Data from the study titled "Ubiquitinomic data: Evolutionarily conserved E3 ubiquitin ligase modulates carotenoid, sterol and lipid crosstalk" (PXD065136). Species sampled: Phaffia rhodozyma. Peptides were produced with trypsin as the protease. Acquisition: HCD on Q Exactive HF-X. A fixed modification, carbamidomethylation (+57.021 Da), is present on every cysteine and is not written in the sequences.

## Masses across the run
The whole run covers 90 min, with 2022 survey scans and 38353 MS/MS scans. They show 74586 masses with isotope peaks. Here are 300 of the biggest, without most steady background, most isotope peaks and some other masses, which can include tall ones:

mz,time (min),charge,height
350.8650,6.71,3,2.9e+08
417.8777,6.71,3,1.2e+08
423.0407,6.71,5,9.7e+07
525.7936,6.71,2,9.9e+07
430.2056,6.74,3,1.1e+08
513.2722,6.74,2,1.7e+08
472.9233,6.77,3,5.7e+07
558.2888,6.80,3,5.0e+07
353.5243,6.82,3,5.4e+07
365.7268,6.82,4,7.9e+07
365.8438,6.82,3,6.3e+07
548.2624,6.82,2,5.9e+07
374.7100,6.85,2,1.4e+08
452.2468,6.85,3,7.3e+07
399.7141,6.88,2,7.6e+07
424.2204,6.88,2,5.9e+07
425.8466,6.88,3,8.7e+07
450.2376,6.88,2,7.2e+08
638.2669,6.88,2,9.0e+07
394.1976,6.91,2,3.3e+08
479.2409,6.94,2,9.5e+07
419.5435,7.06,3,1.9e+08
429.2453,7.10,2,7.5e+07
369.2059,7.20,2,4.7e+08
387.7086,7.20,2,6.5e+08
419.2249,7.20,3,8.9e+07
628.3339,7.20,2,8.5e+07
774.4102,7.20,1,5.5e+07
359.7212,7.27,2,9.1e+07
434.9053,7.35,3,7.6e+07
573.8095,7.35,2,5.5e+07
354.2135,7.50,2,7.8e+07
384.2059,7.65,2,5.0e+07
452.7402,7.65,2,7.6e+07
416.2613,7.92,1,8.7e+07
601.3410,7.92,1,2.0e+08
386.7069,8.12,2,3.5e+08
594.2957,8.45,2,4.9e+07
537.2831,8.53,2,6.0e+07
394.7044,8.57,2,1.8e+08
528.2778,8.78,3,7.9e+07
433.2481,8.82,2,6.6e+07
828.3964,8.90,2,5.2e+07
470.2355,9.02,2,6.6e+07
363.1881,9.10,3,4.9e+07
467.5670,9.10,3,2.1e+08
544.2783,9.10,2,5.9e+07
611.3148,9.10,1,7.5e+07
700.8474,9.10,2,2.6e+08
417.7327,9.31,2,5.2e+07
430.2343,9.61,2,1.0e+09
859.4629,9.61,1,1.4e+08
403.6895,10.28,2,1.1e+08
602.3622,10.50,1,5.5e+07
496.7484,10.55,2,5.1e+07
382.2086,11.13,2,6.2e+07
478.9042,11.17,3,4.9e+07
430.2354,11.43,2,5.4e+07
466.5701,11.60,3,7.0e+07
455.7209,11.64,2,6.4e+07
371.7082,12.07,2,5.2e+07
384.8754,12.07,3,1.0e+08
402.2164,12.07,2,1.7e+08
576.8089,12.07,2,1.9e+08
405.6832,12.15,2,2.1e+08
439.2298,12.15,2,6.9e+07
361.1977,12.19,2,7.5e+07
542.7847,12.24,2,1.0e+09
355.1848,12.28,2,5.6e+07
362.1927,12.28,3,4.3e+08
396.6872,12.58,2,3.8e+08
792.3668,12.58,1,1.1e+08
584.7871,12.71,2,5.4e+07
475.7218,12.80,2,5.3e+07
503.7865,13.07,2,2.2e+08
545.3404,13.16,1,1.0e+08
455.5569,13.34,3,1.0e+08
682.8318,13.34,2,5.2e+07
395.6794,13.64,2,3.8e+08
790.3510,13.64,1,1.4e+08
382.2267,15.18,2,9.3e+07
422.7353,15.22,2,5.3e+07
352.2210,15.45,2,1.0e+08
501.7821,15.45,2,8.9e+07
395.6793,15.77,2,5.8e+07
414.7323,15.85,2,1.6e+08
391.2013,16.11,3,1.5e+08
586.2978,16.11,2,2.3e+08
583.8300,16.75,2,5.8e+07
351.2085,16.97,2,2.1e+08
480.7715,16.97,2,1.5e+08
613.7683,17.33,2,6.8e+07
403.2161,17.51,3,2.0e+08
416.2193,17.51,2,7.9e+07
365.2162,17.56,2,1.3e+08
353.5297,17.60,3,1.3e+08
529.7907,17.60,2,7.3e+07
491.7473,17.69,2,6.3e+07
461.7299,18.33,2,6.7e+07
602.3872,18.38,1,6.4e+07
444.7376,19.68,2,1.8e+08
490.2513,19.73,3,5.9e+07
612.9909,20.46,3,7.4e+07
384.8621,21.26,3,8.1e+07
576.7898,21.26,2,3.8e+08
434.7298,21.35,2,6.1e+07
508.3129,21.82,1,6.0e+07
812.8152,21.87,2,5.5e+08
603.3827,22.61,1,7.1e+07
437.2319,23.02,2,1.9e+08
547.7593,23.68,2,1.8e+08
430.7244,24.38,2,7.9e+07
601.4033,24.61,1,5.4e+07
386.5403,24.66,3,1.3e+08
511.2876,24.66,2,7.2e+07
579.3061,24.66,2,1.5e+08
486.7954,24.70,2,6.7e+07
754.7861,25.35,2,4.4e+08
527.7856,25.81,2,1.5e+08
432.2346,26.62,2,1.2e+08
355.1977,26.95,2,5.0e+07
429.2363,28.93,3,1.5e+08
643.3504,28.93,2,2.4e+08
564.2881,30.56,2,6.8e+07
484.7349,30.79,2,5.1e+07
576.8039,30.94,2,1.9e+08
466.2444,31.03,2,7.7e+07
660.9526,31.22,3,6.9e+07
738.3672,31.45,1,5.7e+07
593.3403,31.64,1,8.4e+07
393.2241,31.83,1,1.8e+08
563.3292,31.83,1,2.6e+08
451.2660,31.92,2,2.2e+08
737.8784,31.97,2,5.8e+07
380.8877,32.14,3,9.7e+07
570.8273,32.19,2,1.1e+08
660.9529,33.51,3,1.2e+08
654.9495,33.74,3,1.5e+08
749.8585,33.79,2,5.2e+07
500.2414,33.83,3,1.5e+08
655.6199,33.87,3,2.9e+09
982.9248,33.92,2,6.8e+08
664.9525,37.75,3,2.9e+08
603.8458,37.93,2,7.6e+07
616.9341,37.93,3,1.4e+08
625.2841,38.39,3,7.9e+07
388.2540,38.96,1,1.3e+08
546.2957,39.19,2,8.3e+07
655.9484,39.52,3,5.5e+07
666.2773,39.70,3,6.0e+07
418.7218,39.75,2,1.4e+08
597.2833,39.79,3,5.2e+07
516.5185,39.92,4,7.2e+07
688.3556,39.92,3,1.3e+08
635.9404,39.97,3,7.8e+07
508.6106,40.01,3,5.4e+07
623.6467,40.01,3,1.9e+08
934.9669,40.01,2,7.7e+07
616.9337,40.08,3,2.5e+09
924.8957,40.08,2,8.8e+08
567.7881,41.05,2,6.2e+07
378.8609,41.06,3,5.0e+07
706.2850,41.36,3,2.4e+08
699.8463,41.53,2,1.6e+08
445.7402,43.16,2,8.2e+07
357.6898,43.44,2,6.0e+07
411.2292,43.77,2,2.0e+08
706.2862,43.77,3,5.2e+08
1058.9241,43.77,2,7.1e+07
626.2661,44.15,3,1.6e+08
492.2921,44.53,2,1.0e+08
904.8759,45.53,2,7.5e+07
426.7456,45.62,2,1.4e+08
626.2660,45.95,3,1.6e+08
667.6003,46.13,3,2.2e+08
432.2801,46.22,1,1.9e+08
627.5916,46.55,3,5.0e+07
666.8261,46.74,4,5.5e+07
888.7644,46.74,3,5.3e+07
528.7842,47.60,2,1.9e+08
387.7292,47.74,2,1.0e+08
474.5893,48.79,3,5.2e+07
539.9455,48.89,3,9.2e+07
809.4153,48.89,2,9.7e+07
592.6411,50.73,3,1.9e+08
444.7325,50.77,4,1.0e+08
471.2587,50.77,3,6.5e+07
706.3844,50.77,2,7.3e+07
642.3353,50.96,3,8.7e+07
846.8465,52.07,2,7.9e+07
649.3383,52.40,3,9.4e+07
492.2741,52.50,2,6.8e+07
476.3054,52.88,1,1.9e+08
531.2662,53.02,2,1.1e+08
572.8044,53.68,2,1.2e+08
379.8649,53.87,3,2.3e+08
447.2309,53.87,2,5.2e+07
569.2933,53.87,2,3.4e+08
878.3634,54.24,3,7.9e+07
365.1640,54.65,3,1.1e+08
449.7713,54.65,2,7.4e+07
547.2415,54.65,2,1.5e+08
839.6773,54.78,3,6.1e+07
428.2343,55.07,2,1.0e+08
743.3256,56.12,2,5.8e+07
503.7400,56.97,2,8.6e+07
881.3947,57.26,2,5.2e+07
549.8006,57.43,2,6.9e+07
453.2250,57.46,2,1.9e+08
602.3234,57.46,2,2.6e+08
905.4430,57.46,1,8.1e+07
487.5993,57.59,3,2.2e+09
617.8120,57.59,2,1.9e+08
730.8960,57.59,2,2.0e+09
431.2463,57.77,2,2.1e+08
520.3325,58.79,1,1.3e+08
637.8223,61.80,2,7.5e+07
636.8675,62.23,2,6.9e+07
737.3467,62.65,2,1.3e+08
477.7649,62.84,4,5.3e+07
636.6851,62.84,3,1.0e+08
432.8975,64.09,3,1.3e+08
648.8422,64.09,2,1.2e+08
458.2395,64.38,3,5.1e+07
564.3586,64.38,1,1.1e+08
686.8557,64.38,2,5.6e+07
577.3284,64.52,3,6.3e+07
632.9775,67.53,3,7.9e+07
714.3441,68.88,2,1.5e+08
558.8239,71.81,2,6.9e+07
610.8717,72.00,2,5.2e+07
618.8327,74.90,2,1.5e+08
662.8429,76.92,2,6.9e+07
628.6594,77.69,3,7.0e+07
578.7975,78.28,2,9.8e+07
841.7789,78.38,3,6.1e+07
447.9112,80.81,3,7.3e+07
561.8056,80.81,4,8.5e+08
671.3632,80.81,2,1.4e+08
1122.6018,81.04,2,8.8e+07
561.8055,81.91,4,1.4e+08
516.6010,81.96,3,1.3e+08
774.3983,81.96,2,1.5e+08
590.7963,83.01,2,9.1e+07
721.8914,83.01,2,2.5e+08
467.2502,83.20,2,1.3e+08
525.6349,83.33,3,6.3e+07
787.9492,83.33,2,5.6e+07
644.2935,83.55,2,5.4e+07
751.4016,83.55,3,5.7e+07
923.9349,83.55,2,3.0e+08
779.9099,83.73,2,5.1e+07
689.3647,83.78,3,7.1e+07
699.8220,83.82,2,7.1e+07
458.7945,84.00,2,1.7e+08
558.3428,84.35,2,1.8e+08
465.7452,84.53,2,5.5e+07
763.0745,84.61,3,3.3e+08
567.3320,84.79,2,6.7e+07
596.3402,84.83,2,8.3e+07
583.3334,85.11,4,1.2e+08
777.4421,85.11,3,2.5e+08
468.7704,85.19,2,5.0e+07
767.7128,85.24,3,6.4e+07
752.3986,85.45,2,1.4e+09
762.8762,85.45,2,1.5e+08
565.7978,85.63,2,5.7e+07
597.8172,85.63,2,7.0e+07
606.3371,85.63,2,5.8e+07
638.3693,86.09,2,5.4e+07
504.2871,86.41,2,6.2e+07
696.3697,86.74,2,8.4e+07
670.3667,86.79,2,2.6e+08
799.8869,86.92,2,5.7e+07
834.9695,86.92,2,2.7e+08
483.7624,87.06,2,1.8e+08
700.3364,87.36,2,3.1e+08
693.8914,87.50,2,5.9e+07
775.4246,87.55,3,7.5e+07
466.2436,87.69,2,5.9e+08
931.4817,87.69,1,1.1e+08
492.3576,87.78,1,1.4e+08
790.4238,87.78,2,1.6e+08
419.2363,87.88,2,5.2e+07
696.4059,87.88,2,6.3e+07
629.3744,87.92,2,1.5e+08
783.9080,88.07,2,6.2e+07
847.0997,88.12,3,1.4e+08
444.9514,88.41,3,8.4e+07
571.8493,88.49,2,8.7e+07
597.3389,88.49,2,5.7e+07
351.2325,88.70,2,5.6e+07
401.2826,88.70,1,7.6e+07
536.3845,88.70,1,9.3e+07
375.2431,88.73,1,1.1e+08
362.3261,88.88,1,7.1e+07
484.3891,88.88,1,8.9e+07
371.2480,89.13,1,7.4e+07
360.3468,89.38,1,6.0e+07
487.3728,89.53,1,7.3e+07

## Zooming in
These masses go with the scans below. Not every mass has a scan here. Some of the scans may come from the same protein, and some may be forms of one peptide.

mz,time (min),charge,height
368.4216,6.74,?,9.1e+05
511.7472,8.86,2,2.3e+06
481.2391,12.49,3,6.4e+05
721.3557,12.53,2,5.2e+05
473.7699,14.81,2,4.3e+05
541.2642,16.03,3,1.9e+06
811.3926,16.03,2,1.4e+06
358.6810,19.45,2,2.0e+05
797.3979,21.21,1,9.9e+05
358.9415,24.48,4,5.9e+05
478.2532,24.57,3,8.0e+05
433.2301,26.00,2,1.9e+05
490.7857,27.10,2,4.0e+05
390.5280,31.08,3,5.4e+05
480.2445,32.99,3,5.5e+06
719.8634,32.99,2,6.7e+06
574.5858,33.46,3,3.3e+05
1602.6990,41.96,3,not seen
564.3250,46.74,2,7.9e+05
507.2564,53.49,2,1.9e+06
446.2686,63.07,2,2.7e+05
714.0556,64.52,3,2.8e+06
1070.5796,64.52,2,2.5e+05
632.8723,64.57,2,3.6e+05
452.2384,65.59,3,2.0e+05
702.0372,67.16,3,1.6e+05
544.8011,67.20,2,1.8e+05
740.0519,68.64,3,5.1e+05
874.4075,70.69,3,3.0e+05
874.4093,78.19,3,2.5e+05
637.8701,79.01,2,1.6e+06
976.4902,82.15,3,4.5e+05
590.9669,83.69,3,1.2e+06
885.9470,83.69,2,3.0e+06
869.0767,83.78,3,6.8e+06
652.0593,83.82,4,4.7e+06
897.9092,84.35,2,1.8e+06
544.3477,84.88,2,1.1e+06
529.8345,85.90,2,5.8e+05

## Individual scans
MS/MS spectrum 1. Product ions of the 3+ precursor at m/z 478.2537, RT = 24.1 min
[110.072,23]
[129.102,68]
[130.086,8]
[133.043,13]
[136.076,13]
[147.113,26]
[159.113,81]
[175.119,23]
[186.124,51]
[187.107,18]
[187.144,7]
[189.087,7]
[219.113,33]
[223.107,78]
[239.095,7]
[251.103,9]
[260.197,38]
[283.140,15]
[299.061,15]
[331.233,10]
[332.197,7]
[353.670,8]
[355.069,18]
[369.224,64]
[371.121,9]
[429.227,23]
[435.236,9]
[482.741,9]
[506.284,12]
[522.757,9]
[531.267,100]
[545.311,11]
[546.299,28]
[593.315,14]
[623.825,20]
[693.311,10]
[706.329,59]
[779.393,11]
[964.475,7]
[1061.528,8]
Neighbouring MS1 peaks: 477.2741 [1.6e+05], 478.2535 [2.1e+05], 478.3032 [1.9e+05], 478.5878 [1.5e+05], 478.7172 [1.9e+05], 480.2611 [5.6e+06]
Peptide: SVGKPGQWSHPPR, near certain
Matched peaks: y9++ 531.267; a2 159.113; y3 369.224; internal GK 186.124; Imm-H 110.072; y1 175.119; y11++ 623.825; b2 187.107; internal PGQ 283.140; y5 593.315; y4 506.284; y6 779.393; internal PGQWSH 693.311; y8++ 482.741; y9-NH3++ 522.757; y9 1061.528; y8 964.475

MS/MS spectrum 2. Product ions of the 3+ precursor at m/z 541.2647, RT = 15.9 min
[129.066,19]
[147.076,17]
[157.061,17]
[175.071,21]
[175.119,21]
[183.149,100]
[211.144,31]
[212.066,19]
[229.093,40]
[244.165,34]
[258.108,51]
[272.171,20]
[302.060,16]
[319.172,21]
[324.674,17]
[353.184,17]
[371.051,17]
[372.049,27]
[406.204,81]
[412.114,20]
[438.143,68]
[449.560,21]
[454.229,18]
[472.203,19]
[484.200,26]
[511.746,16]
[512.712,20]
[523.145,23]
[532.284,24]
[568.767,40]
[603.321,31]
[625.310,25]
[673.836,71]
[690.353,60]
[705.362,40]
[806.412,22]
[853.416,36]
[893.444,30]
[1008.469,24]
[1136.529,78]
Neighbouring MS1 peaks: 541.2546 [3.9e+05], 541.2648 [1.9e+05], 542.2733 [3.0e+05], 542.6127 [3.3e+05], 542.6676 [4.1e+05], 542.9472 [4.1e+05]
Peptide: SSTPIGADSTGK(+114.04)SSGR, near certain
Matched peaks: internal PI-CO 183.149; y4 406.204; y11 1136.529; y13++ 673.836; b3-H2O 258.108; y6 705.362; y11++ 568.767; internal PI 211.144; y8 893.444; y12++ 625.310; y9 1008.469; y7 806.412; b2 175.071; y13+++ 449.560; y3 319.172; y1 175.119; internal GA 129.066; internal PIGAD 454.229; b2-H2O 157.061; a2 147.076; y5++ 324.674; y6++ 353.184

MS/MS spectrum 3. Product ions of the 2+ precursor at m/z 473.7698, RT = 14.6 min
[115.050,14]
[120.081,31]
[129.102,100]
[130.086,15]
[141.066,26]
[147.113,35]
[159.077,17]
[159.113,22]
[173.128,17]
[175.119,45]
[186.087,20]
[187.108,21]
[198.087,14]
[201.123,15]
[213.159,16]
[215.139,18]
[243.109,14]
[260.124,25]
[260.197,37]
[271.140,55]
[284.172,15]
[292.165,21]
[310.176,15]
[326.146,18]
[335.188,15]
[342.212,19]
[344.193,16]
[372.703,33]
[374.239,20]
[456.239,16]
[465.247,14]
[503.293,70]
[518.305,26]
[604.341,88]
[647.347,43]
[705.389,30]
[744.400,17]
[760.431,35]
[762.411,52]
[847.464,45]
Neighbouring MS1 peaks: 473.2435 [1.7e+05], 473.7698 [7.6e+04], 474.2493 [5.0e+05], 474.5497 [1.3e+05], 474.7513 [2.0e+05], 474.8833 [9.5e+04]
Peptide: VSLETK(+114.04)R, near certain
Matched peaks: y1 175.119; y6 847.464; y4 647.347; y5 760.431; y3 518.305; a2 159.113; b2 187.108

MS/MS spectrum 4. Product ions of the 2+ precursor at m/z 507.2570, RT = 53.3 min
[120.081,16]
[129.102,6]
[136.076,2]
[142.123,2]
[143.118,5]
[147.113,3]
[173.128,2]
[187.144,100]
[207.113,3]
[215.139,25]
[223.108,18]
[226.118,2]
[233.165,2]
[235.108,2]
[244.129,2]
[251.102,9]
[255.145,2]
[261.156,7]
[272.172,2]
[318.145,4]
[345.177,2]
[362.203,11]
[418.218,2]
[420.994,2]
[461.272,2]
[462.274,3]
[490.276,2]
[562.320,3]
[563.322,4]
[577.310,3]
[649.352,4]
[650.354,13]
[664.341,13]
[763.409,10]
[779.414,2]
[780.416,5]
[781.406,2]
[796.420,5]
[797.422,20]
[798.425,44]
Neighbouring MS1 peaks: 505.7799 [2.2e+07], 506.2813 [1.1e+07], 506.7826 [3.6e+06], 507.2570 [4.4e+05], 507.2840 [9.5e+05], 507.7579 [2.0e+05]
Peptide: SYVSSFAPR, near certain
Matched peaks: a2 223.108; Imm-F 120.081; y6 664.341; y7 763.409; b2 251.102; y5 577.310; y2-NH3 255.145; Imm-Y 136.076; y2 272.172; y4 490.276
Apparently also in the isolation window: TLFSTVTNK (2+), giving y1 147.113; b2 215.139; y2 261.156; y3 362.203; y4 461.272; y5 562.320; b6 649.352; y7 796.420

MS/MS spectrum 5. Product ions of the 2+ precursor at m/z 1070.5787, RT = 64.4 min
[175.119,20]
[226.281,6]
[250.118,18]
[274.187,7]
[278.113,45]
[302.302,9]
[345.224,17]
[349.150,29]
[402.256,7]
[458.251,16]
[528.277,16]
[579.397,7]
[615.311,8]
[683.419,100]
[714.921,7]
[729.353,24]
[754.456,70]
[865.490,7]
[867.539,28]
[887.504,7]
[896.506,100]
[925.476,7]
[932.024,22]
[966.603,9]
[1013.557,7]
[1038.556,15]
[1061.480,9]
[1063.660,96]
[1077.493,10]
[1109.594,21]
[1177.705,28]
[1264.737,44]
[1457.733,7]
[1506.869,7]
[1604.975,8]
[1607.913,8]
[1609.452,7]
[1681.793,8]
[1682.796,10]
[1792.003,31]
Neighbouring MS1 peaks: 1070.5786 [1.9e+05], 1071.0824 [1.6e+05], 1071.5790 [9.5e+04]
Peptide: NYAPSTK(+114.04)SNPVLAPQIAVR, near certain
Matched peaks: y16++ 896.506; y6 683.419; y10 1063.660; y7 754.456; b2 278.113; y12 1264.737; y16 1792.003; b3 349.150; y8 867.539; y11 1177.705; internal PSTK(+114.04)SN 729.353; y17++ 932.024; y1 175.119; a2 250.118; y3 345.224; internal PSTK(+114.04) 528.277; b9 1077.493; y9 966.603; internal PSTK(+114.04)S 615.311; y14 1607.913; y16-H2O++ 887.504; y18++ 1013.557; y13 1506.869; b13 1457.733; y2 274.187; b17-NH3++ 925.476

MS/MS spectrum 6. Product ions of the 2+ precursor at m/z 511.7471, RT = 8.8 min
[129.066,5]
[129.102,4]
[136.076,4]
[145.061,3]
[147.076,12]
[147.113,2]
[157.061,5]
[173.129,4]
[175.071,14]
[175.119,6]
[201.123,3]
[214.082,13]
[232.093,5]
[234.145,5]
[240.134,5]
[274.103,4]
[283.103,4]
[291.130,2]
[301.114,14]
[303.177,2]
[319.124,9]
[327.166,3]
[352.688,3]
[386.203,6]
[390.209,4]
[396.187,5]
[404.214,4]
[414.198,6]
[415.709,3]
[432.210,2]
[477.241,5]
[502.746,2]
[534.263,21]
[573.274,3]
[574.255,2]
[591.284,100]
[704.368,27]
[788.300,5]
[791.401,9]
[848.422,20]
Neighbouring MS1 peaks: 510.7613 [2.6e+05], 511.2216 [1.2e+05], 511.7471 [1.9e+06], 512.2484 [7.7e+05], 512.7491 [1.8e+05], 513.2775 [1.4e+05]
Peptide: SSGSLGGSSGAR, near certain
Matched peaks: y7 591.284; y8 704.368; y6 534.263; y10 848.422; b4-H2O 301.114; b2 175.071; b3-H2O 214.082; a2 147.076; b4 319.124; y9 791.401; y1 175.119; b5-H2O 414.198; b3 232.093; b2-H2O 157.061; y5 477.241; internal GA 129.066; y4 390.209; a5 404.214; internal SL-CO 173.129; internal SL 201.123; internal SG 145.061; y10-H2O++ 415.709; y7-H2O 573.274; y8++ 352.688; a4 291.130; y3 303.177; b5 432.210; y7-NH3 574.255; p-H2O++ 502.746

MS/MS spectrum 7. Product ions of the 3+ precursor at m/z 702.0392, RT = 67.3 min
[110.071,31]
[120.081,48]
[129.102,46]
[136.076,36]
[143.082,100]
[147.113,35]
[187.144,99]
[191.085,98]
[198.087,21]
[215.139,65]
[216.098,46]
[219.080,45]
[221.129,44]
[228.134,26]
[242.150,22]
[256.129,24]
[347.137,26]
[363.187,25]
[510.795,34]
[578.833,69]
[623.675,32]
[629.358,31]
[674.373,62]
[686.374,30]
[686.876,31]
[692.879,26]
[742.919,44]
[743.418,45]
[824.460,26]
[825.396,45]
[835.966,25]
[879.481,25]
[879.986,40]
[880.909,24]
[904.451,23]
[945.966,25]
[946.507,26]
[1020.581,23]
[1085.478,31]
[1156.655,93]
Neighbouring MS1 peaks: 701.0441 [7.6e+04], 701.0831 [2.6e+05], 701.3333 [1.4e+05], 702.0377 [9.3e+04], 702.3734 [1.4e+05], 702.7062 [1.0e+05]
Peptide: SMQSSVLNTPLSGKPTISEK, near certain
Matched peaks: a2 191.085; y11 1156.655; y11++ 578.833; y6 674.373; y1-H2O 129.102; b2 219.080; y14++ M+1 743.418; y14++ 742.919; y17++ M+1 879.986; y1 147.113; y12++ 629.358; y13++ M+1 686.876; y13++ 686.374; b3 347.137; y9 946.507; y16++ 835.966; y17++ 879.481; y3 363.187

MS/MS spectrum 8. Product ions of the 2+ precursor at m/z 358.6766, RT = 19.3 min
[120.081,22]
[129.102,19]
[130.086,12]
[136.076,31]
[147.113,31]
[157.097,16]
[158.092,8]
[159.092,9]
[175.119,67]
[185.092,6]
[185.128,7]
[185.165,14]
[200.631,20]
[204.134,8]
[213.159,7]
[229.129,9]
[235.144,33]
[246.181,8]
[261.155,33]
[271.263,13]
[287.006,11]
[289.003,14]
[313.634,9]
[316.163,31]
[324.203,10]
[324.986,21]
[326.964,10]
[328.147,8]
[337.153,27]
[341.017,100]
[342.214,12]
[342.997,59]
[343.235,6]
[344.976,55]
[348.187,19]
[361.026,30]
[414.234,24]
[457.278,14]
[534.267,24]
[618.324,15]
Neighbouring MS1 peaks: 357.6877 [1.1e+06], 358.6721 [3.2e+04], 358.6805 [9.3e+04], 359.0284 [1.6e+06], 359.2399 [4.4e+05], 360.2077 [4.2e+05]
Peptide: unidentified

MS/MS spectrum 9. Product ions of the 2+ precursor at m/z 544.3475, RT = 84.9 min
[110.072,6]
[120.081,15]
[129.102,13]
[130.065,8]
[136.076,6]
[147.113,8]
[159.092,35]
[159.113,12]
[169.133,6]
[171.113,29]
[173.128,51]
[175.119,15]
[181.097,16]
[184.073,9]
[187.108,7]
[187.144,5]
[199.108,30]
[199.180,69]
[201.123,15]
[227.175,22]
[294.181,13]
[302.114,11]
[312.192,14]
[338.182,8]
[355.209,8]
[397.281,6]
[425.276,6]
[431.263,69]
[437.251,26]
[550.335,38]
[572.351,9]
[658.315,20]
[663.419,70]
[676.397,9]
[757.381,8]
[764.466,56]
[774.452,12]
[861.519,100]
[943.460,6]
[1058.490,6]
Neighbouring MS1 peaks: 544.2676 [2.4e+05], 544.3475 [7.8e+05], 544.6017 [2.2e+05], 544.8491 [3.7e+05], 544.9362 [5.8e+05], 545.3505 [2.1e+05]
Peptide: LLPTLIVYR, near certain
Matched peaks: y7 861.519; y5 663.419; y7++ 431.263; a2 199.180; y6 764.466; y4 550.335; internal PT 199.108; internal PT-CO 171.113; y3 437.251; b2 227.175; internal PT-H2O 181.097; y1 175.119; internal LPT 312.192; internal LPT-H2O 294.181; y2 338.182; a4 397.281; Imm-Y 136.076; b4 425.276

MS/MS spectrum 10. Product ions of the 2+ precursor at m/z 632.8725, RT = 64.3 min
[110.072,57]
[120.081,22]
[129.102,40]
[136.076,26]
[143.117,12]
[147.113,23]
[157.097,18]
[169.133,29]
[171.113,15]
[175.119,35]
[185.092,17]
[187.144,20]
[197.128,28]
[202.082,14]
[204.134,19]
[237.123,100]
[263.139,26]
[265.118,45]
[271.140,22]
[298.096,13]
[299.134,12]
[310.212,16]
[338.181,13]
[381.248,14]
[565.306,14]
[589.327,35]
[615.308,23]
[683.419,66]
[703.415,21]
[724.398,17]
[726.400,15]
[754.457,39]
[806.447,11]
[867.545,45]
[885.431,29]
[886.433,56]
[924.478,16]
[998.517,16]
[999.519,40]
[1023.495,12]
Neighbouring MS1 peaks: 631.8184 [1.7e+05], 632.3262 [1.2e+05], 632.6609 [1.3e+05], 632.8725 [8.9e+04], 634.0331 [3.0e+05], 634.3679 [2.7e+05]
Against scan 5, this peptide measures about 875.41 Da lighter. Shared peaks include scan 5's y1, y6, y7 and y8. Moved by the same mass: scan 5's b9 to 202.082 (b2 here).
Peptide: SNPVLAPQIAVR, near certain
Matched peaks: y6 683.419; y8 867.545; y7 754.457; y1 175.119; a3 271.140; internal PVL 310.212; internal PVLA 381.248; b2 202.082; b3 299.134

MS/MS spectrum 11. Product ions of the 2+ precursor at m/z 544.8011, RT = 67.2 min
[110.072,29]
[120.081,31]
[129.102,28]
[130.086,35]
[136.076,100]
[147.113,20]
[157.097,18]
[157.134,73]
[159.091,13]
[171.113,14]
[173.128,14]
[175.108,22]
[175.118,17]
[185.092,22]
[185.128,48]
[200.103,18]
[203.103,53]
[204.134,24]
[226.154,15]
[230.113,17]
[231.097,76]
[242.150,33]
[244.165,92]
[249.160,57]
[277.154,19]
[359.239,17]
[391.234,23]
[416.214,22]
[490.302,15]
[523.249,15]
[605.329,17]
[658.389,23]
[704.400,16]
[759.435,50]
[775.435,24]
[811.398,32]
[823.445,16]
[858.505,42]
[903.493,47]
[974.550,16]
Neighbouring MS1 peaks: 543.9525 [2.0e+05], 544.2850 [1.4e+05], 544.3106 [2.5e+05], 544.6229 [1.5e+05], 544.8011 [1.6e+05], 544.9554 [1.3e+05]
Peptide: TEVTLADIAR, near certain
Matched peaks: b2 231.097; a2 203.103; y7 759.435; y8 858.505; y6 658.389; y3 359.239; y1 175.118
Apparently also in the isolation window: LAGAAVDVFPK (2+), giving y1 147.113; b2 185.128; b3 242.150; y2 244.165; y3 391.234; y4 490.302; y5 605.329; y6 704.400; y7 775.435; y9 903.493

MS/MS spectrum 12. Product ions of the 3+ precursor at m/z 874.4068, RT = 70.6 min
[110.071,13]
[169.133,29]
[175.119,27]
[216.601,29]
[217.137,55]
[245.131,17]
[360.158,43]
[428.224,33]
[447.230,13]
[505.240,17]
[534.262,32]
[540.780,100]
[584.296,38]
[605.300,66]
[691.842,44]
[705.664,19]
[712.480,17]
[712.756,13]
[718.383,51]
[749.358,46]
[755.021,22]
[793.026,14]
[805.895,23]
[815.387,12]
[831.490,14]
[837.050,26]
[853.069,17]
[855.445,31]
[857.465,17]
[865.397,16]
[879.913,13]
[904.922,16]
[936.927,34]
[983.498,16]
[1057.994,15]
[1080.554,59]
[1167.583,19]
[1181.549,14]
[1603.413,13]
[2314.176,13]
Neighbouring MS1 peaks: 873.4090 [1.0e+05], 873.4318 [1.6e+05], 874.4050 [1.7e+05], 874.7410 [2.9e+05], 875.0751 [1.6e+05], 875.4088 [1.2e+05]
Peptide: IMDFK(+114.04)DM(+15.99)LDGSASPGAHLASGQSR, near certain
Matched peaks: y11++ 540.780; y6 605.300; y11 1080.554; a2 217.137; y7 718.383; b5 749.358; y15++ 691.842; b3 360.158; y12++ 584.296; y19++ 936.927; y8++ 428.224; y5 534.262; y8 855.445; y1 175.119; y17++ 805.895; y12 1167.583; p-CH4SO+++ 853.069; b2 245.131; internal DFK(+114.04) 505.240; y10 983.498; y19-CH4SO++ 904.922; y20++ 1057.994; y22+++ 793.026; y4 447.230; Imm-H 110.071

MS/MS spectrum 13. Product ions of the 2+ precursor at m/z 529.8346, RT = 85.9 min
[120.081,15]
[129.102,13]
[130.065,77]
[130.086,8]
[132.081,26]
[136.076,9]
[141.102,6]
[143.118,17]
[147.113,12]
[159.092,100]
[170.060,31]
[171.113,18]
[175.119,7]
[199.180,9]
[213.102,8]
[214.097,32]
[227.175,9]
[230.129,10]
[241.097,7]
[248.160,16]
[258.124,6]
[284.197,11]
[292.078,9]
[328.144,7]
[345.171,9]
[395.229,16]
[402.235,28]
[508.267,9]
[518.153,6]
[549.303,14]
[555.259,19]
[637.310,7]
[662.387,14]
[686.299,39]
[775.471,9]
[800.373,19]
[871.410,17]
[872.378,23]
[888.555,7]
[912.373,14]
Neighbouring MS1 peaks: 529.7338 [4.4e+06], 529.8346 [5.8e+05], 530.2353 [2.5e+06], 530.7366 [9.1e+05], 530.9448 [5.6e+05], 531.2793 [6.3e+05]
Peptide: AVLLLFPTGK, near certain
Matched peaks: y4 402.235; b2 171.113; a2 143.118; Imm-F 120.081; y6 662.387; y5 549.303; y1-H2O 129.102; y1 147.113; b3 284.197; y7 775.471; y1-NH3 130.086; y8 888.555
Apparently also in the isolation window: WAYEWFR (2+), giving y1 175.119; b2 258.124; y3 508.267; y4 637.310; y5 800.373; y6 871.410

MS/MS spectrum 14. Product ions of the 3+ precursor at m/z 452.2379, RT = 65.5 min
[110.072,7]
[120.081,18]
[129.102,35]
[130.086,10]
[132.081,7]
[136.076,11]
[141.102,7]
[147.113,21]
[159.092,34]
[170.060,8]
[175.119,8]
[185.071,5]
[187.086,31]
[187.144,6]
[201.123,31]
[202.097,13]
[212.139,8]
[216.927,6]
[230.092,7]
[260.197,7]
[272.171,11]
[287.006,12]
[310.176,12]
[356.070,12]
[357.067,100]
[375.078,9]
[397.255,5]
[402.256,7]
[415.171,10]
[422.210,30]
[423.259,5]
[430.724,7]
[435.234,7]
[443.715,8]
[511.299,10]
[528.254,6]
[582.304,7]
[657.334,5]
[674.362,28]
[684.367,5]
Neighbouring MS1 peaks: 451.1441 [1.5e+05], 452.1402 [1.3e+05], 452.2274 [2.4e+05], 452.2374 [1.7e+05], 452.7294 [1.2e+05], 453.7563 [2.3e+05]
Peptide: DIK(+114.04)AENFLYK, very likely
Matched peaks: y1-H2O 129.102; a2 201.123; y1 147.113; Imm-F 120.081; y2 310.176; Imm-Y 136.076; y1-NH3 130.086; y3 423.259; y5 684.367

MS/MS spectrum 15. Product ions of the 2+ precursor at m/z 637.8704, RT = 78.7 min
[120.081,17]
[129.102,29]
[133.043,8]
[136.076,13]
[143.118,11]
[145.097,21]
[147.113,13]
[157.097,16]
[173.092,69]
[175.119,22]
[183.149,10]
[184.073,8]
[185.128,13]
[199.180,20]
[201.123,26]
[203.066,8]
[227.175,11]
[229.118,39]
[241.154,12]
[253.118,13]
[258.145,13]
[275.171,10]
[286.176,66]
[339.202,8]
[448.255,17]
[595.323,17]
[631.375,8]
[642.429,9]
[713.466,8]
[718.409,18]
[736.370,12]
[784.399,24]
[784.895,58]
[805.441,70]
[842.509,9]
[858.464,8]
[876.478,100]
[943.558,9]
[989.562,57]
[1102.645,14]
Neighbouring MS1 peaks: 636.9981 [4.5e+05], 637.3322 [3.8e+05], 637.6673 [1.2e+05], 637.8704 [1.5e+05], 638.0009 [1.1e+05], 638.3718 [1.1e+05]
Peptide: TALLASSTLLER, near certain
Matched peaks: y8 876.478; y7 805.441; b2 173.092; b3 286.176; y9 989.562; y1 175.119; a2 145.097; internal LL-CO 199.180; y6 718.409; y10 1102.645; internal AL 185.128; internal LL 227.175; y5 631.375; y8-H2O 858.464

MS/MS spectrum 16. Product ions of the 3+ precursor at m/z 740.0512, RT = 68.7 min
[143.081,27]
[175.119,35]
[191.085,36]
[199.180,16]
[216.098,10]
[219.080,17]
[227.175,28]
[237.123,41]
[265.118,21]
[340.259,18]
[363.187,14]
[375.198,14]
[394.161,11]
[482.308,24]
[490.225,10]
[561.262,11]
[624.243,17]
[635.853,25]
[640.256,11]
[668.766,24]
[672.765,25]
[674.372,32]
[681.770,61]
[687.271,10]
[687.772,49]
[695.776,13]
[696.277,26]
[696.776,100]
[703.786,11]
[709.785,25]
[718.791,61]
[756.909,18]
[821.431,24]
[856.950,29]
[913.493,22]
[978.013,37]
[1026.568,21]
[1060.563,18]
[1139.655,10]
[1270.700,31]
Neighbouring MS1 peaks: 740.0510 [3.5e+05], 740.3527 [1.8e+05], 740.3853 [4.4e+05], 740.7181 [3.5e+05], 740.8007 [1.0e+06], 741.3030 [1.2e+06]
Against scan 7, this peptide measures about 114.04 Da heavier. The peaks in common include scan 7's b2, y3 and y6. Moved by the same mass, divided by the ion's charge: that scan's y9 to 1060.563, y11 to 1270.700, y11++ to 635.853.
Peptide: SMQSSVLNTPLSGK(+114.04)PTISEK, very likely
Matched peaks: a2 191.085; y6 674.372; y11 1270.700; y11++ 635.853; y9 1060.563; b2 219.080; y3 363.187

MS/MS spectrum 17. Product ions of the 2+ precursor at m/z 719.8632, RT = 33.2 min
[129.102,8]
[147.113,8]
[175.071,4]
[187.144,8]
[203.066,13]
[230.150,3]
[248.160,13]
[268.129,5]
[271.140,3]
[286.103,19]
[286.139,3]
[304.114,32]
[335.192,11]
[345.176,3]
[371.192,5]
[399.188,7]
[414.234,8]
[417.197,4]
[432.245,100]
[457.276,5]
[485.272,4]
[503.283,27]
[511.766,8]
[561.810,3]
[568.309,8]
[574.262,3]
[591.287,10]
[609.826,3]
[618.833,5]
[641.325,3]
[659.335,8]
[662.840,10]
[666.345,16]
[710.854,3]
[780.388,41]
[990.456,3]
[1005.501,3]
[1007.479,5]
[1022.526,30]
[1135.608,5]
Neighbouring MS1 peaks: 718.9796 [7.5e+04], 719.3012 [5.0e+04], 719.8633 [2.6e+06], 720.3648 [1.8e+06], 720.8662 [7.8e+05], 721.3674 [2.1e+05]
Peptide: SDTLK(+114.04)NYAPSTK, near certain
Matched peaks: y4 432.245; y7 780.388; b3 304.114; y8 1022.526; y5 503.283; b3-H2O 286.103; y6 666.345; y2 248.160; b2 203.066; y3 335.192; internal K(+114.04)NYA 591.287; y1 147.113; y4-H2O 414.234; y9++ 568.309; b5 659.335; y1-H2O 129.102; y8++ 511.766; b4-H2O 399.188; y10++ 618.833; b8 1007.479; internal TLK(+114.04) 457.276; y9 1135.608; internal PST-H2O 268.129; b4 417.197; y5-H2O 485.272; a2 175.071; y2-H2O 230.150; y10-H2O++ 609.826; y8-NH3 1005.501; p-H2O++ 710.854; internal PST 286.139; b5-H2O 641.325; b8-NH3 990.456

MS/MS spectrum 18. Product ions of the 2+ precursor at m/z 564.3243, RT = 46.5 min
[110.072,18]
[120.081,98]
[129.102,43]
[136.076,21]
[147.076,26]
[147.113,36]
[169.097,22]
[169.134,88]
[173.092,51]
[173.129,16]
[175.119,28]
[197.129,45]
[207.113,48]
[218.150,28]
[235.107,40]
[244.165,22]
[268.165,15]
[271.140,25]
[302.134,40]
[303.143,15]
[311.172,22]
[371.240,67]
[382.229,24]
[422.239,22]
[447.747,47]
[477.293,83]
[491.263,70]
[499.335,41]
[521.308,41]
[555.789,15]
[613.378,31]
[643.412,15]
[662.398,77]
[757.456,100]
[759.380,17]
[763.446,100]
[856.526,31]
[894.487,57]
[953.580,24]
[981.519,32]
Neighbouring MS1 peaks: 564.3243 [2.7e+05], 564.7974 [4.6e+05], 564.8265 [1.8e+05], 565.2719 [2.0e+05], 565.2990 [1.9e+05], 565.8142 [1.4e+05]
Peptide: SSPVNAQILAK, near certain
Matched peaks: y7 757.456; y9++ 477.293; y1-H2O 129.102; y1 147.113; y8 856.526; y2 218.150; a2 147.076; y9 953.580; internal PVN 311.172; y6 643.412

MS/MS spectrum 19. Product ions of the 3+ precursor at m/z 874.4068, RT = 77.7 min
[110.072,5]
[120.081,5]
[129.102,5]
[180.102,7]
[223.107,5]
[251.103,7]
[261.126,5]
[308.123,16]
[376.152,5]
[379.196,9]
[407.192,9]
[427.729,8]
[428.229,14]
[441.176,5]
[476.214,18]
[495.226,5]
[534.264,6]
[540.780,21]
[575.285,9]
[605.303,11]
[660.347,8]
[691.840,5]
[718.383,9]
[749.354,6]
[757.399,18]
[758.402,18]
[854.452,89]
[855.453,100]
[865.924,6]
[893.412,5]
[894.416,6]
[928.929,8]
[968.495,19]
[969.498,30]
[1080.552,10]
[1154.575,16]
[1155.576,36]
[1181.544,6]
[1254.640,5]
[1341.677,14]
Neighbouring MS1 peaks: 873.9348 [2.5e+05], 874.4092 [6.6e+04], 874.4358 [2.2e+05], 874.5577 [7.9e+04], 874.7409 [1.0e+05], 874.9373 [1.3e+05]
The same precursor as scan 12, but 7 min later. A modification may sit on another residue here, which would move the fragments between the two sites. Recurring here: scan 12's y5, y6, y7, y8++, y11, y11++ and y15++.
Peptide: IM(+15.99)DFK(+114.04)DMLDGSASPGAHLASGQSR, very likely
Matched peaks: y11++ 540.780; y8++ 428.229; y6 605.303; y11 1080.552; y12-H2O++ 575.285; y7 718.383; y19++ 928.929; y16++ 749.354; y5 534.264; b3 376.152; b2 261.126; y15++ 691.840; Imm-F 120.081; Imm-H 110.072
Apparently also in the isolation window: SYGVSVWNPPPPQYR (2+), giving b2 251.103; b3 308.123; b4 407.192; y5 660.347; y6 757.399; y7 854.452; b8 893.412; y8 968.495; y9 1154.575

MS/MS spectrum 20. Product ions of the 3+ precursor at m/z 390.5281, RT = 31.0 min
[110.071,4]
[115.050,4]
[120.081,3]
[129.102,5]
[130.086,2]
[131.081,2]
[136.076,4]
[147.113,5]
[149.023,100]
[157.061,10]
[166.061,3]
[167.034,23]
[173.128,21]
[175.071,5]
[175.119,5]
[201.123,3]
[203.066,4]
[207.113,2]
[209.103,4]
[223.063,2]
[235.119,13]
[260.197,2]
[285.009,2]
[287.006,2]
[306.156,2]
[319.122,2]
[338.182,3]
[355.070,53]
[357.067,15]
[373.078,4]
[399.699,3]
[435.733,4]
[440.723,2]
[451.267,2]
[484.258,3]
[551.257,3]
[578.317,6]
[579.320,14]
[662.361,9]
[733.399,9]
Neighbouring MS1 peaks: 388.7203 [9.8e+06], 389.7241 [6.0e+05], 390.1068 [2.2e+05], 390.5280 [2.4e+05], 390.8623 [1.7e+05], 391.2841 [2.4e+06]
Peptide: SDPHAPNLYR, very likely
Matched peaks: y6 733.399; y5 662.361; a2 175.071; y1 175.119; b2 203.066; Imm-H 110.071; y7++ 435.733; Imm-Y 136.076; y2 338.182; y8++ 484.258; y3 451.267

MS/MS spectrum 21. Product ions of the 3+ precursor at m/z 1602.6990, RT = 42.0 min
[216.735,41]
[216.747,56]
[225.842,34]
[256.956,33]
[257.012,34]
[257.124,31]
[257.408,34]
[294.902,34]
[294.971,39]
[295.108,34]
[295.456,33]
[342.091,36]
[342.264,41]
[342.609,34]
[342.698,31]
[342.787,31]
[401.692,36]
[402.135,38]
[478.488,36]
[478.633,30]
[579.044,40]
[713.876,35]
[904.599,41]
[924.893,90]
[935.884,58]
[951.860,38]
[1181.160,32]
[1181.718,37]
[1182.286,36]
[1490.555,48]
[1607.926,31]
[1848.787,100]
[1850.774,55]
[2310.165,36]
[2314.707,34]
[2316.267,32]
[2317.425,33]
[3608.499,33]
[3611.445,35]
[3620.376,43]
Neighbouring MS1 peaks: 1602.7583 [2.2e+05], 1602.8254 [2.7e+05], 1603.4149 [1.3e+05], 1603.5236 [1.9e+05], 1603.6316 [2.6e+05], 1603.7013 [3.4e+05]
Peptide: none found

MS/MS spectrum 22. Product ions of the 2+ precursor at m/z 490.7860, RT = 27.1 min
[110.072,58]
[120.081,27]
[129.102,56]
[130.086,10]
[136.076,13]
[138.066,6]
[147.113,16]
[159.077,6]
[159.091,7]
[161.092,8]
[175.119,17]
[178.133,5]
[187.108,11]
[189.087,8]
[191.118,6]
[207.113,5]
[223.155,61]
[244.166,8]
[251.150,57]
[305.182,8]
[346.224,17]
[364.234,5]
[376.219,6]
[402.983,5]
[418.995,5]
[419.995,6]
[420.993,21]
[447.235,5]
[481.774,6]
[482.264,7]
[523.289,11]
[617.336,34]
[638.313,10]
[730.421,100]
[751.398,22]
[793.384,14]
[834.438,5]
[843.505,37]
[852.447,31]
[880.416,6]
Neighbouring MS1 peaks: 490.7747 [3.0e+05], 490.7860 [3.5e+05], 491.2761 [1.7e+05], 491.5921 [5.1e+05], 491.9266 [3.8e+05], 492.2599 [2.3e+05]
Peptide: HLLGGQSIR, near certain
Matched peaks: y7 730.421; a2 223.155; Imm-H 110.072; b2 251.150; y8 843.505; y6 617.336; y1 175.119; b3-H2O 346.224; b3 364.234

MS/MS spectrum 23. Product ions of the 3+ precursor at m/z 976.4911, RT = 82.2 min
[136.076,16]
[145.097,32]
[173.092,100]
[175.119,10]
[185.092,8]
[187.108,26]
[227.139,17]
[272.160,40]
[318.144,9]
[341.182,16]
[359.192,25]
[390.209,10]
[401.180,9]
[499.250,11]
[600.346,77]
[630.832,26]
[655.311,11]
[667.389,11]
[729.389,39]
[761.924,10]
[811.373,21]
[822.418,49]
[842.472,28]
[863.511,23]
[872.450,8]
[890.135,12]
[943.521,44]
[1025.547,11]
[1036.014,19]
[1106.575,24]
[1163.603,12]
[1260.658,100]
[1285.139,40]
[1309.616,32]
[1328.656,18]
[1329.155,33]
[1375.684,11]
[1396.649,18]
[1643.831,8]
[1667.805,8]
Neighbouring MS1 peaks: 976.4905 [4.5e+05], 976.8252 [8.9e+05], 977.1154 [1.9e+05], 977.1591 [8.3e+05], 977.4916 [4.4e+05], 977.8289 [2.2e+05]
Peptide: TAVSPSSNLPHGQLYDPGYTIEPISQR, near certain
Matched peaks: y11 1260.658; b2 173.092; y5 600.346; y8 943.521; b3 272.160; y23++ 1285.139; y6 729.389; y24++ M+1 1329.155; a2 145.097; y7 842.472; y11++ 630.832; internal VS 187.108; b4 359.192; y9 1106.575; y18++ 1036.014; y24++ 1328.656; Imm-Y 136.076; b4-H2O 341.182; y10 1163.603; y12 1375.684; internal PSSNL 499.250; y3 390.209; y1 175.119; internal PGY 318.144; b16 1667.805; internal SP 185.092

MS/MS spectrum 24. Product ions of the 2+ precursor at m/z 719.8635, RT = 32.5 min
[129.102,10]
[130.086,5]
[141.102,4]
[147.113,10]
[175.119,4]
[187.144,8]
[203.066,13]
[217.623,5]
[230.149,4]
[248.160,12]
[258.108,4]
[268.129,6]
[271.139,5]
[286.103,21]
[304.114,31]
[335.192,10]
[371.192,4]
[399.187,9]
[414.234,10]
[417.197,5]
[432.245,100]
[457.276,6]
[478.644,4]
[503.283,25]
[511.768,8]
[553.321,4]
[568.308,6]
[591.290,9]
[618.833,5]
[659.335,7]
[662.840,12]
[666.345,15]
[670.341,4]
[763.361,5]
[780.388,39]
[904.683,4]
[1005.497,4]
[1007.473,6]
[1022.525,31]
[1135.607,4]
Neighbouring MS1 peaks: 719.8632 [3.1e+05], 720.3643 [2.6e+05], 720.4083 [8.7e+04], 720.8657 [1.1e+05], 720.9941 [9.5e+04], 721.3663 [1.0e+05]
The same precursor as scan 17. Recurring here: scan 17's y5, y6, y7, y8, y8++, y9, y9++ and y10++.
Peptide: SDTLK(+114.04)NYAPSTK, near certain
Matched peaks: y4 432.245; y7 780.388; b3 304.114; y8 1022.525; y5 503.283; b3-H2O 286.103; y6 666.345; b2 203.066; y2 248.160; y1-H2O 129.102; y1 147.113; y4-H2O 414.234; y3 335.192; internal K(+114.04)NYA 591.290; b4-H2O 399.187; y8++ 511.768; b5 659.335; b8 1007.473; internal TLK(+114.04) 457.276; y9++ 568.308; b4 417.197; y10++ 618.833; y7-NH3 763.361; y1-NH3 130.086; y9 1135.607; y2-H2O 230.149; y8-NH3 1005.497

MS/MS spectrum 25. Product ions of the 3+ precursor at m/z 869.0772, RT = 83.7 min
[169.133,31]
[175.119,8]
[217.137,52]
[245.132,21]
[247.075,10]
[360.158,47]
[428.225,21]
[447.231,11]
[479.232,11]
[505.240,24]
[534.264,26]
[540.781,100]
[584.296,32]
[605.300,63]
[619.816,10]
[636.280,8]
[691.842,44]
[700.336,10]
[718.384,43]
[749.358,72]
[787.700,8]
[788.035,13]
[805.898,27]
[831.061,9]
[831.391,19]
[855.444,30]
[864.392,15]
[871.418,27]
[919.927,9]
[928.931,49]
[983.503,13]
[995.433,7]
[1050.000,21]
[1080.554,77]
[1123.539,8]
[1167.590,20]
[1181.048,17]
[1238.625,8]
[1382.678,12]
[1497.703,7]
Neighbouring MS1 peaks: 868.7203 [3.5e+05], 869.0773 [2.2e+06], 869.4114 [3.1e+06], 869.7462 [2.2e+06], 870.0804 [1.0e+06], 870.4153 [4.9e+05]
Against scan 12, this peptide measures about 15.99 Da lighter. The peaks in common include that scan's y8++, y10, y11, y11++, y12, y12++, y15++ and y17++. Shifted by that mass, divided by the ion's charge: that scan's y19++ to 928.931, y20++ to 1050.000, y22+++ to 787.700.
Peptide: IMDFK(+114.04)DMLDGSASPGAHLASGQSR, near certain
Matched peaks: y11++ 540.781; y11 1080.554; b5 749.358; y6 605.300; a2 217.137; y19++ 928.931; b3 360.158; y15++ 691.842; y7 718.384; y12++ 584.296; y8 855.444; y17++ 805.898; y18++ 871.418; y5 534.264; internal DFK(+114.04) 505.240; b2 245.132; y8++ 428.225; y20++ 1050.000; y12 1167.590; y22++ 1181.048; b6 864.392; y22+++ M+1 788.035; y10 983.503; y15 1382.678; y4 447.231; internal MD 247.075; y13++ 619.816; y19-H2O++ 919.927; internal MDFK(+114.04) 636.280; y13 1238.625; y21++ 1123.539; y22+++ 787.700; y1 175.119; y16 1497.703; b7 995.433

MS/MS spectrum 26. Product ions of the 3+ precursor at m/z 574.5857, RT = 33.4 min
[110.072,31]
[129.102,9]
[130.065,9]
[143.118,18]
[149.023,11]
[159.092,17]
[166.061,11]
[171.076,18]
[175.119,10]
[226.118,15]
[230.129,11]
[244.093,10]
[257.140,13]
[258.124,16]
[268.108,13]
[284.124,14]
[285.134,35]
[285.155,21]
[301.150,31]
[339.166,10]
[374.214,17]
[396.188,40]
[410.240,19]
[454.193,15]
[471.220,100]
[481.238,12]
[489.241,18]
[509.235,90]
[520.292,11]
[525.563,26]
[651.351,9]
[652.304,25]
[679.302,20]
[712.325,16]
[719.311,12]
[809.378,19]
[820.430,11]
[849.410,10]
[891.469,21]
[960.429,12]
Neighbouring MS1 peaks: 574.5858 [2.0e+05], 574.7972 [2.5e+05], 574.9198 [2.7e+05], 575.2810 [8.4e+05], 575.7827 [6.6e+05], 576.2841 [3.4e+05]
Peptide: FHDQSFGGGHYDAAGR, very likely
Matched peaks: b2 285.134; Imm-H 110.072; y15+++ 525.563; y6 652.304; y5 489.241; y4 374.214; a2 257.140; y14++ 719.311; y10 960.429; y1 175.119

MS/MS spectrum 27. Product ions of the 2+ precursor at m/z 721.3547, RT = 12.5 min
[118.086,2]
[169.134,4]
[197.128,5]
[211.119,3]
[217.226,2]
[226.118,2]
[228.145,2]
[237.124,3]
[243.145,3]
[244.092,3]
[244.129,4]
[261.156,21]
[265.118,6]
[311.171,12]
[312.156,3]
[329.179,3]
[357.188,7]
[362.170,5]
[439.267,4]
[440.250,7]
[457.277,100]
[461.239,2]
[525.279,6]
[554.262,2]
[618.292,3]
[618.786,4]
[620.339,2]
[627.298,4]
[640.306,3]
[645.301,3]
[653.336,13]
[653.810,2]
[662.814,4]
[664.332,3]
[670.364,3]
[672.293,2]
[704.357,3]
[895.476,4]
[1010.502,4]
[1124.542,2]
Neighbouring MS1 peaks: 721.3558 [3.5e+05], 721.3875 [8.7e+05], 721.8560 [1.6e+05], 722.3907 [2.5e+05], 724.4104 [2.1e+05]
Peptide: AREPAQK(+114.04)DNEAV, near certain
Matched peaks: b6 653.336; b3 357.188; b5 525.279; b7 895.476; b11++ 662.814; b10++ 627.298; b10-NH3++ 618.786; b8 1010.502; b2-NH3 211.119; b10-H2O++ 618.292; b11-H2O++ 653.810; b2 228.145; b9 1124.542; y1 118.086; b9-NH3++ 554.262

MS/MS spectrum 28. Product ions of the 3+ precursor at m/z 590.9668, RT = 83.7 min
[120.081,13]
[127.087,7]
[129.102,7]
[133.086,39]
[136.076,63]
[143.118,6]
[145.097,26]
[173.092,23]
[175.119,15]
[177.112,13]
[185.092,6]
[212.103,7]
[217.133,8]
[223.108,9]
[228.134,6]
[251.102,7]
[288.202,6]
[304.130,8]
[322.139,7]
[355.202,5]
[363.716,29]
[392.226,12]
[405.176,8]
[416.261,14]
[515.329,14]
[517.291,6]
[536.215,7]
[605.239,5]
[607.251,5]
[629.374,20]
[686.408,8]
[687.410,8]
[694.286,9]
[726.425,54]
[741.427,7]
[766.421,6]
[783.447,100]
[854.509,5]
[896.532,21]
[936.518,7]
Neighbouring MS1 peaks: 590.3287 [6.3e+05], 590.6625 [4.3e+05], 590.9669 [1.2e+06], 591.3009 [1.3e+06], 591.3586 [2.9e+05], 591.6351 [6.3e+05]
Peptide: TAMSYASYLGPNVQIR, near certain
Matched peaks: y7 783.447; Imm-Y 136.076; y6 726.425; y6++ 363.716; a2 145.097; b2 173.092; y8 896.532; y5 629.374; y1 175.119; y4 515.329; y3 416.261; y7++ 392.226; internal SY-CO 223.108; b7-H2O 694.286; b3 304.130; internal SY 251.102; b5-H2O 536.215; internal SYA 322.139; internal PN 212.103; internal VQ 228.134; y7-NH3 766.421; y2 288.202; y6-NH3++ 355.202; b6-H2O 607.251

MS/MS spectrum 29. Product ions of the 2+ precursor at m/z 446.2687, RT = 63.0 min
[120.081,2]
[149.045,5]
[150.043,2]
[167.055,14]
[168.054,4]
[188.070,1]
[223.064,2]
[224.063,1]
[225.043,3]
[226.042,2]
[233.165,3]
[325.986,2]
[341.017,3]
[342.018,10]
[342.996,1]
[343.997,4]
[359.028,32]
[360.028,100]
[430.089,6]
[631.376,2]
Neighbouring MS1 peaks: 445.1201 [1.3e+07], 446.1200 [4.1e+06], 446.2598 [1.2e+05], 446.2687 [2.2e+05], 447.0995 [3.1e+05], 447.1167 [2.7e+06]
Peptide: FISIIGNK, toss-up
Matched peaks: a2 233.165; Imm-F 120.081; b6 631.376

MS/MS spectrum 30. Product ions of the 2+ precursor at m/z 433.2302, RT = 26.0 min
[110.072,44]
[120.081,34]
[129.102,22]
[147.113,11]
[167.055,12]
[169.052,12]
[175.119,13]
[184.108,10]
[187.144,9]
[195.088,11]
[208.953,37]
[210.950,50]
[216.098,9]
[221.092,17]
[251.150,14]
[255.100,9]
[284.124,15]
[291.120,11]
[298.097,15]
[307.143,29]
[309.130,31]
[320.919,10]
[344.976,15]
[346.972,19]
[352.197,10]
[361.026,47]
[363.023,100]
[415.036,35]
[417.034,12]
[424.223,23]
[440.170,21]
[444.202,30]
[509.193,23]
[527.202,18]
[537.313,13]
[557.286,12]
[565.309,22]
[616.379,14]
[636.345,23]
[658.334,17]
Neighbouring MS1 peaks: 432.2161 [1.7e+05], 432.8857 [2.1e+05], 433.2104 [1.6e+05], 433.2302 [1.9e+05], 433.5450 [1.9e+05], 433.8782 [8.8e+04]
Peptide: QTAGSVFR, very likely
Matched peaks: Imm-F 120.081; p-H2O++ 424.223; y6 636.345; y5 565.309; b3-NH3 284.124; y1 175.119

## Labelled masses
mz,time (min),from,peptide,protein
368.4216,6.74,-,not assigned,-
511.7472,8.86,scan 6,SSGSLGGSSGAR,Microtubule-binding protein involved in cell cycle control (A0A0F7SQP9)
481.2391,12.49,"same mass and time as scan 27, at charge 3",AREPAQK(+114.04)DNEAV,Uncharacterized protein (A0A0F7SLJ1)
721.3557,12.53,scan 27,AREPAQK(+114.04)DNEAV,Uncharacterized protein (A0A0F7SLJ1)
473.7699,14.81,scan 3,VSLETK(+114.04)R,Transmembrane gtpase fzo1 (A0A0F7SJY6)
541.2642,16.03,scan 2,SSTPIGADSTGK(+114.04)SSGR,Mechanosensitive ion channel protein (A0A0F7ST59)
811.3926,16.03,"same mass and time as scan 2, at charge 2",SSTPIGADSTGK(+114.04)SSGR,Mechanosensitive ion channel protein (A0A0F7ST59)
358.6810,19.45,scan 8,not assigned,-
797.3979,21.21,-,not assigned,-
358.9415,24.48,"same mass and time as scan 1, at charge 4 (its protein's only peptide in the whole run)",SVGKPGQWSHPPR,Cytochrome oxidase assembly protein 1 (A0A0F7SQP2) (rests on one peptide)
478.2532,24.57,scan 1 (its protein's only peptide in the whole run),SVGKPGQWSHPPR,Cytochrome oxidase assembly protein 1 (A0A0F7SQP2) (rests on one peptide)
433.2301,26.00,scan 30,QTAGSVFR,Uncharacterized protein (A0A0F7SLJ1)
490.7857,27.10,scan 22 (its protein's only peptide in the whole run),HLLGGQSIR,Uncharacterized conserved protein (A0A0F7SRI4) (rests on one peptide)
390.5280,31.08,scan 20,SDPHAPNLYR,M13 family peptidase (A0A0F7SIT7)
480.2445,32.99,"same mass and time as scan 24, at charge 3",SDTLK(+114.04)NYAPSTK,Mechanosensitive ion channel protein (A0A0F7ST59)
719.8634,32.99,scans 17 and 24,SDTLK(+114.04)NYAPSTK,Mechanosensitive ion channel protein (A0A0F7ST59)
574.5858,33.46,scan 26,FHDQSFGGGHYDAAGR,Microtubule-binding protein involved in cell cycle control (A0A0F7SQP9)
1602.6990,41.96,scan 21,not assigned,-
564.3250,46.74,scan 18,SSPVNAQILAK,M13 family peptidase (A0A0F7SIT7)
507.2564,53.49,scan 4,SYVSSFAPR,M13 family peptidase (A0A0F7SIT7)
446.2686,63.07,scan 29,FISIIGNK (uncertain),"Conserved phosducin-like protein (A0A0F7SP41), if the peptide is right"
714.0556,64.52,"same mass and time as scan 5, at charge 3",NYAPSTK(+114.04)SNPVLAPQIAVR,Mechanosensitive ion channel protein (A0A0F7ST59)
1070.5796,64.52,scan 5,NYAPSTK(+114.04)SNPVLAPQIAVR,Mechanosensitive ion channel protein (A0A0F7ST59)
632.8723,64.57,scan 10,SNPVLAPQIAVR,Mechanosensitive ion channel protein (A0A0F7ST59)
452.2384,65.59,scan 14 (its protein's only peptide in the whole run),DIK(+114.04)AENFLYK,Calcium calmodulin-dependent protein kinase (A0A0F7SLH6) (rests on one peptide)
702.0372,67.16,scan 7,SMQSSVLNTPLSGKPTISEK,"Concanavalin A-like lectin/glucanase, subgroup (A0A0F7SQ50)"
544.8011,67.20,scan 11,TEVTLADIAR,Mechanosensitive ion channel protein (A0A0F7ST59)
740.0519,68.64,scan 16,SMQSSVLNTPLSGK(+114.04)PTISEK,"Concanavalin A-like lectin/glucanase, subgroup (A0A0F7SQ50)"
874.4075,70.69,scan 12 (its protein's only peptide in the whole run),IMDFK(+114.04)DM(+15.99)LDGSASPGAHLASGQSR,"G protein-coupled receptor, rhodopsin-like (A0A0F7SKV1) (rests on one peptide)"
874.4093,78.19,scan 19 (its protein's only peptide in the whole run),IM(+15.99)DFK(+114.04)DMLDGSASPGAHLASGQSR,"G protein-coupled receptor, rhodopsin-like (A0A0F7SKV1) (rests on one peptide)"
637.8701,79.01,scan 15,TALLASSTLLER,Ubiquitin carboxyl-terminal hydrolase (A0A0F7SJM2)
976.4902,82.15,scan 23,TAVSPSSNLPHGQLYDPGYTIEPISQR,Mechanosensitive ion channel protein (A0A0F7ST59)
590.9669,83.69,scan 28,TAMSYASYLGPNVQIR,M13 family peptidase (A0A0F7SIT7)
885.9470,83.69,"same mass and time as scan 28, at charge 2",TAMSYASYLGPNVQIR,M13 family peptidase (A0A0F7SIT7)
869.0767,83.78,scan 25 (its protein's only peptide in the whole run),IMDFK(+114.04)DMLDGSASPGAHLASGQSR,"G protein-coupled receptor, rhodopsin-like (A0A0F7SKV1) (rests on one peptide)"
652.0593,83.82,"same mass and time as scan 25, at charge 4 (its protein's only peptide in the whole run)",IMDFK(+114.04)DMLDGSASPGAHLASGQSR,"G protein-coupled receptor, rhodopsin-like (A0A0F7SKV1) (rests on one peptide)"
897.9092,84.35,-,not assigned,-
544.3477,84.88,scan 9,LLPTLIVYR,Conserved phosducin-like protein (A0A0F7SP41)
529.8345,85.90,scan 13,AVLLLFPTGK,Ubiquitin carboxyl-terminal hydrolase (A0A0F7SJM2)

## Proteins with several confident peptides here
- Scans 2, 5, 10, 11, 17, 23 and 24: 6 peptides of Mechanosensitive ion channel protein (A0A0F7ST59, Phaffia rhodozyma). These scans cover residues 70-85, 331-354, 419-428 and 738-764 of its 844 residues.
- Scans 4, 18, 20 and 28: 4 peptides of M13 family peptidase (A0A0F7SIT7, Phaffia rhodozyma). These scans cover residues 431-441, 486-494, 531-546 and 872-881 of its 913 residues.
- Scans 6 and 26: 2 peptides of Microtubule-binding protein involved in cell cycle control (A0A0F7SQP9, Phaffia rhodozyma). These scans cover residues 102-117 and 136-147 of its 258 residues.
- Scans 13 and 15: 2 peptides of Ubiquitin carboxyl-terminal hydrolase (A0A0F7SJM2, Phaffia rhodozyma). These scans cover residues 57-66 and 144-155 of its 247 residues.
- Scans 27 and 30: 2 peptides of Uncharacterized protein (A0A0F7SLJ1, Phaffia rhodozyma). These scans cover residues 191-198 and 217-228 of its 228 residues.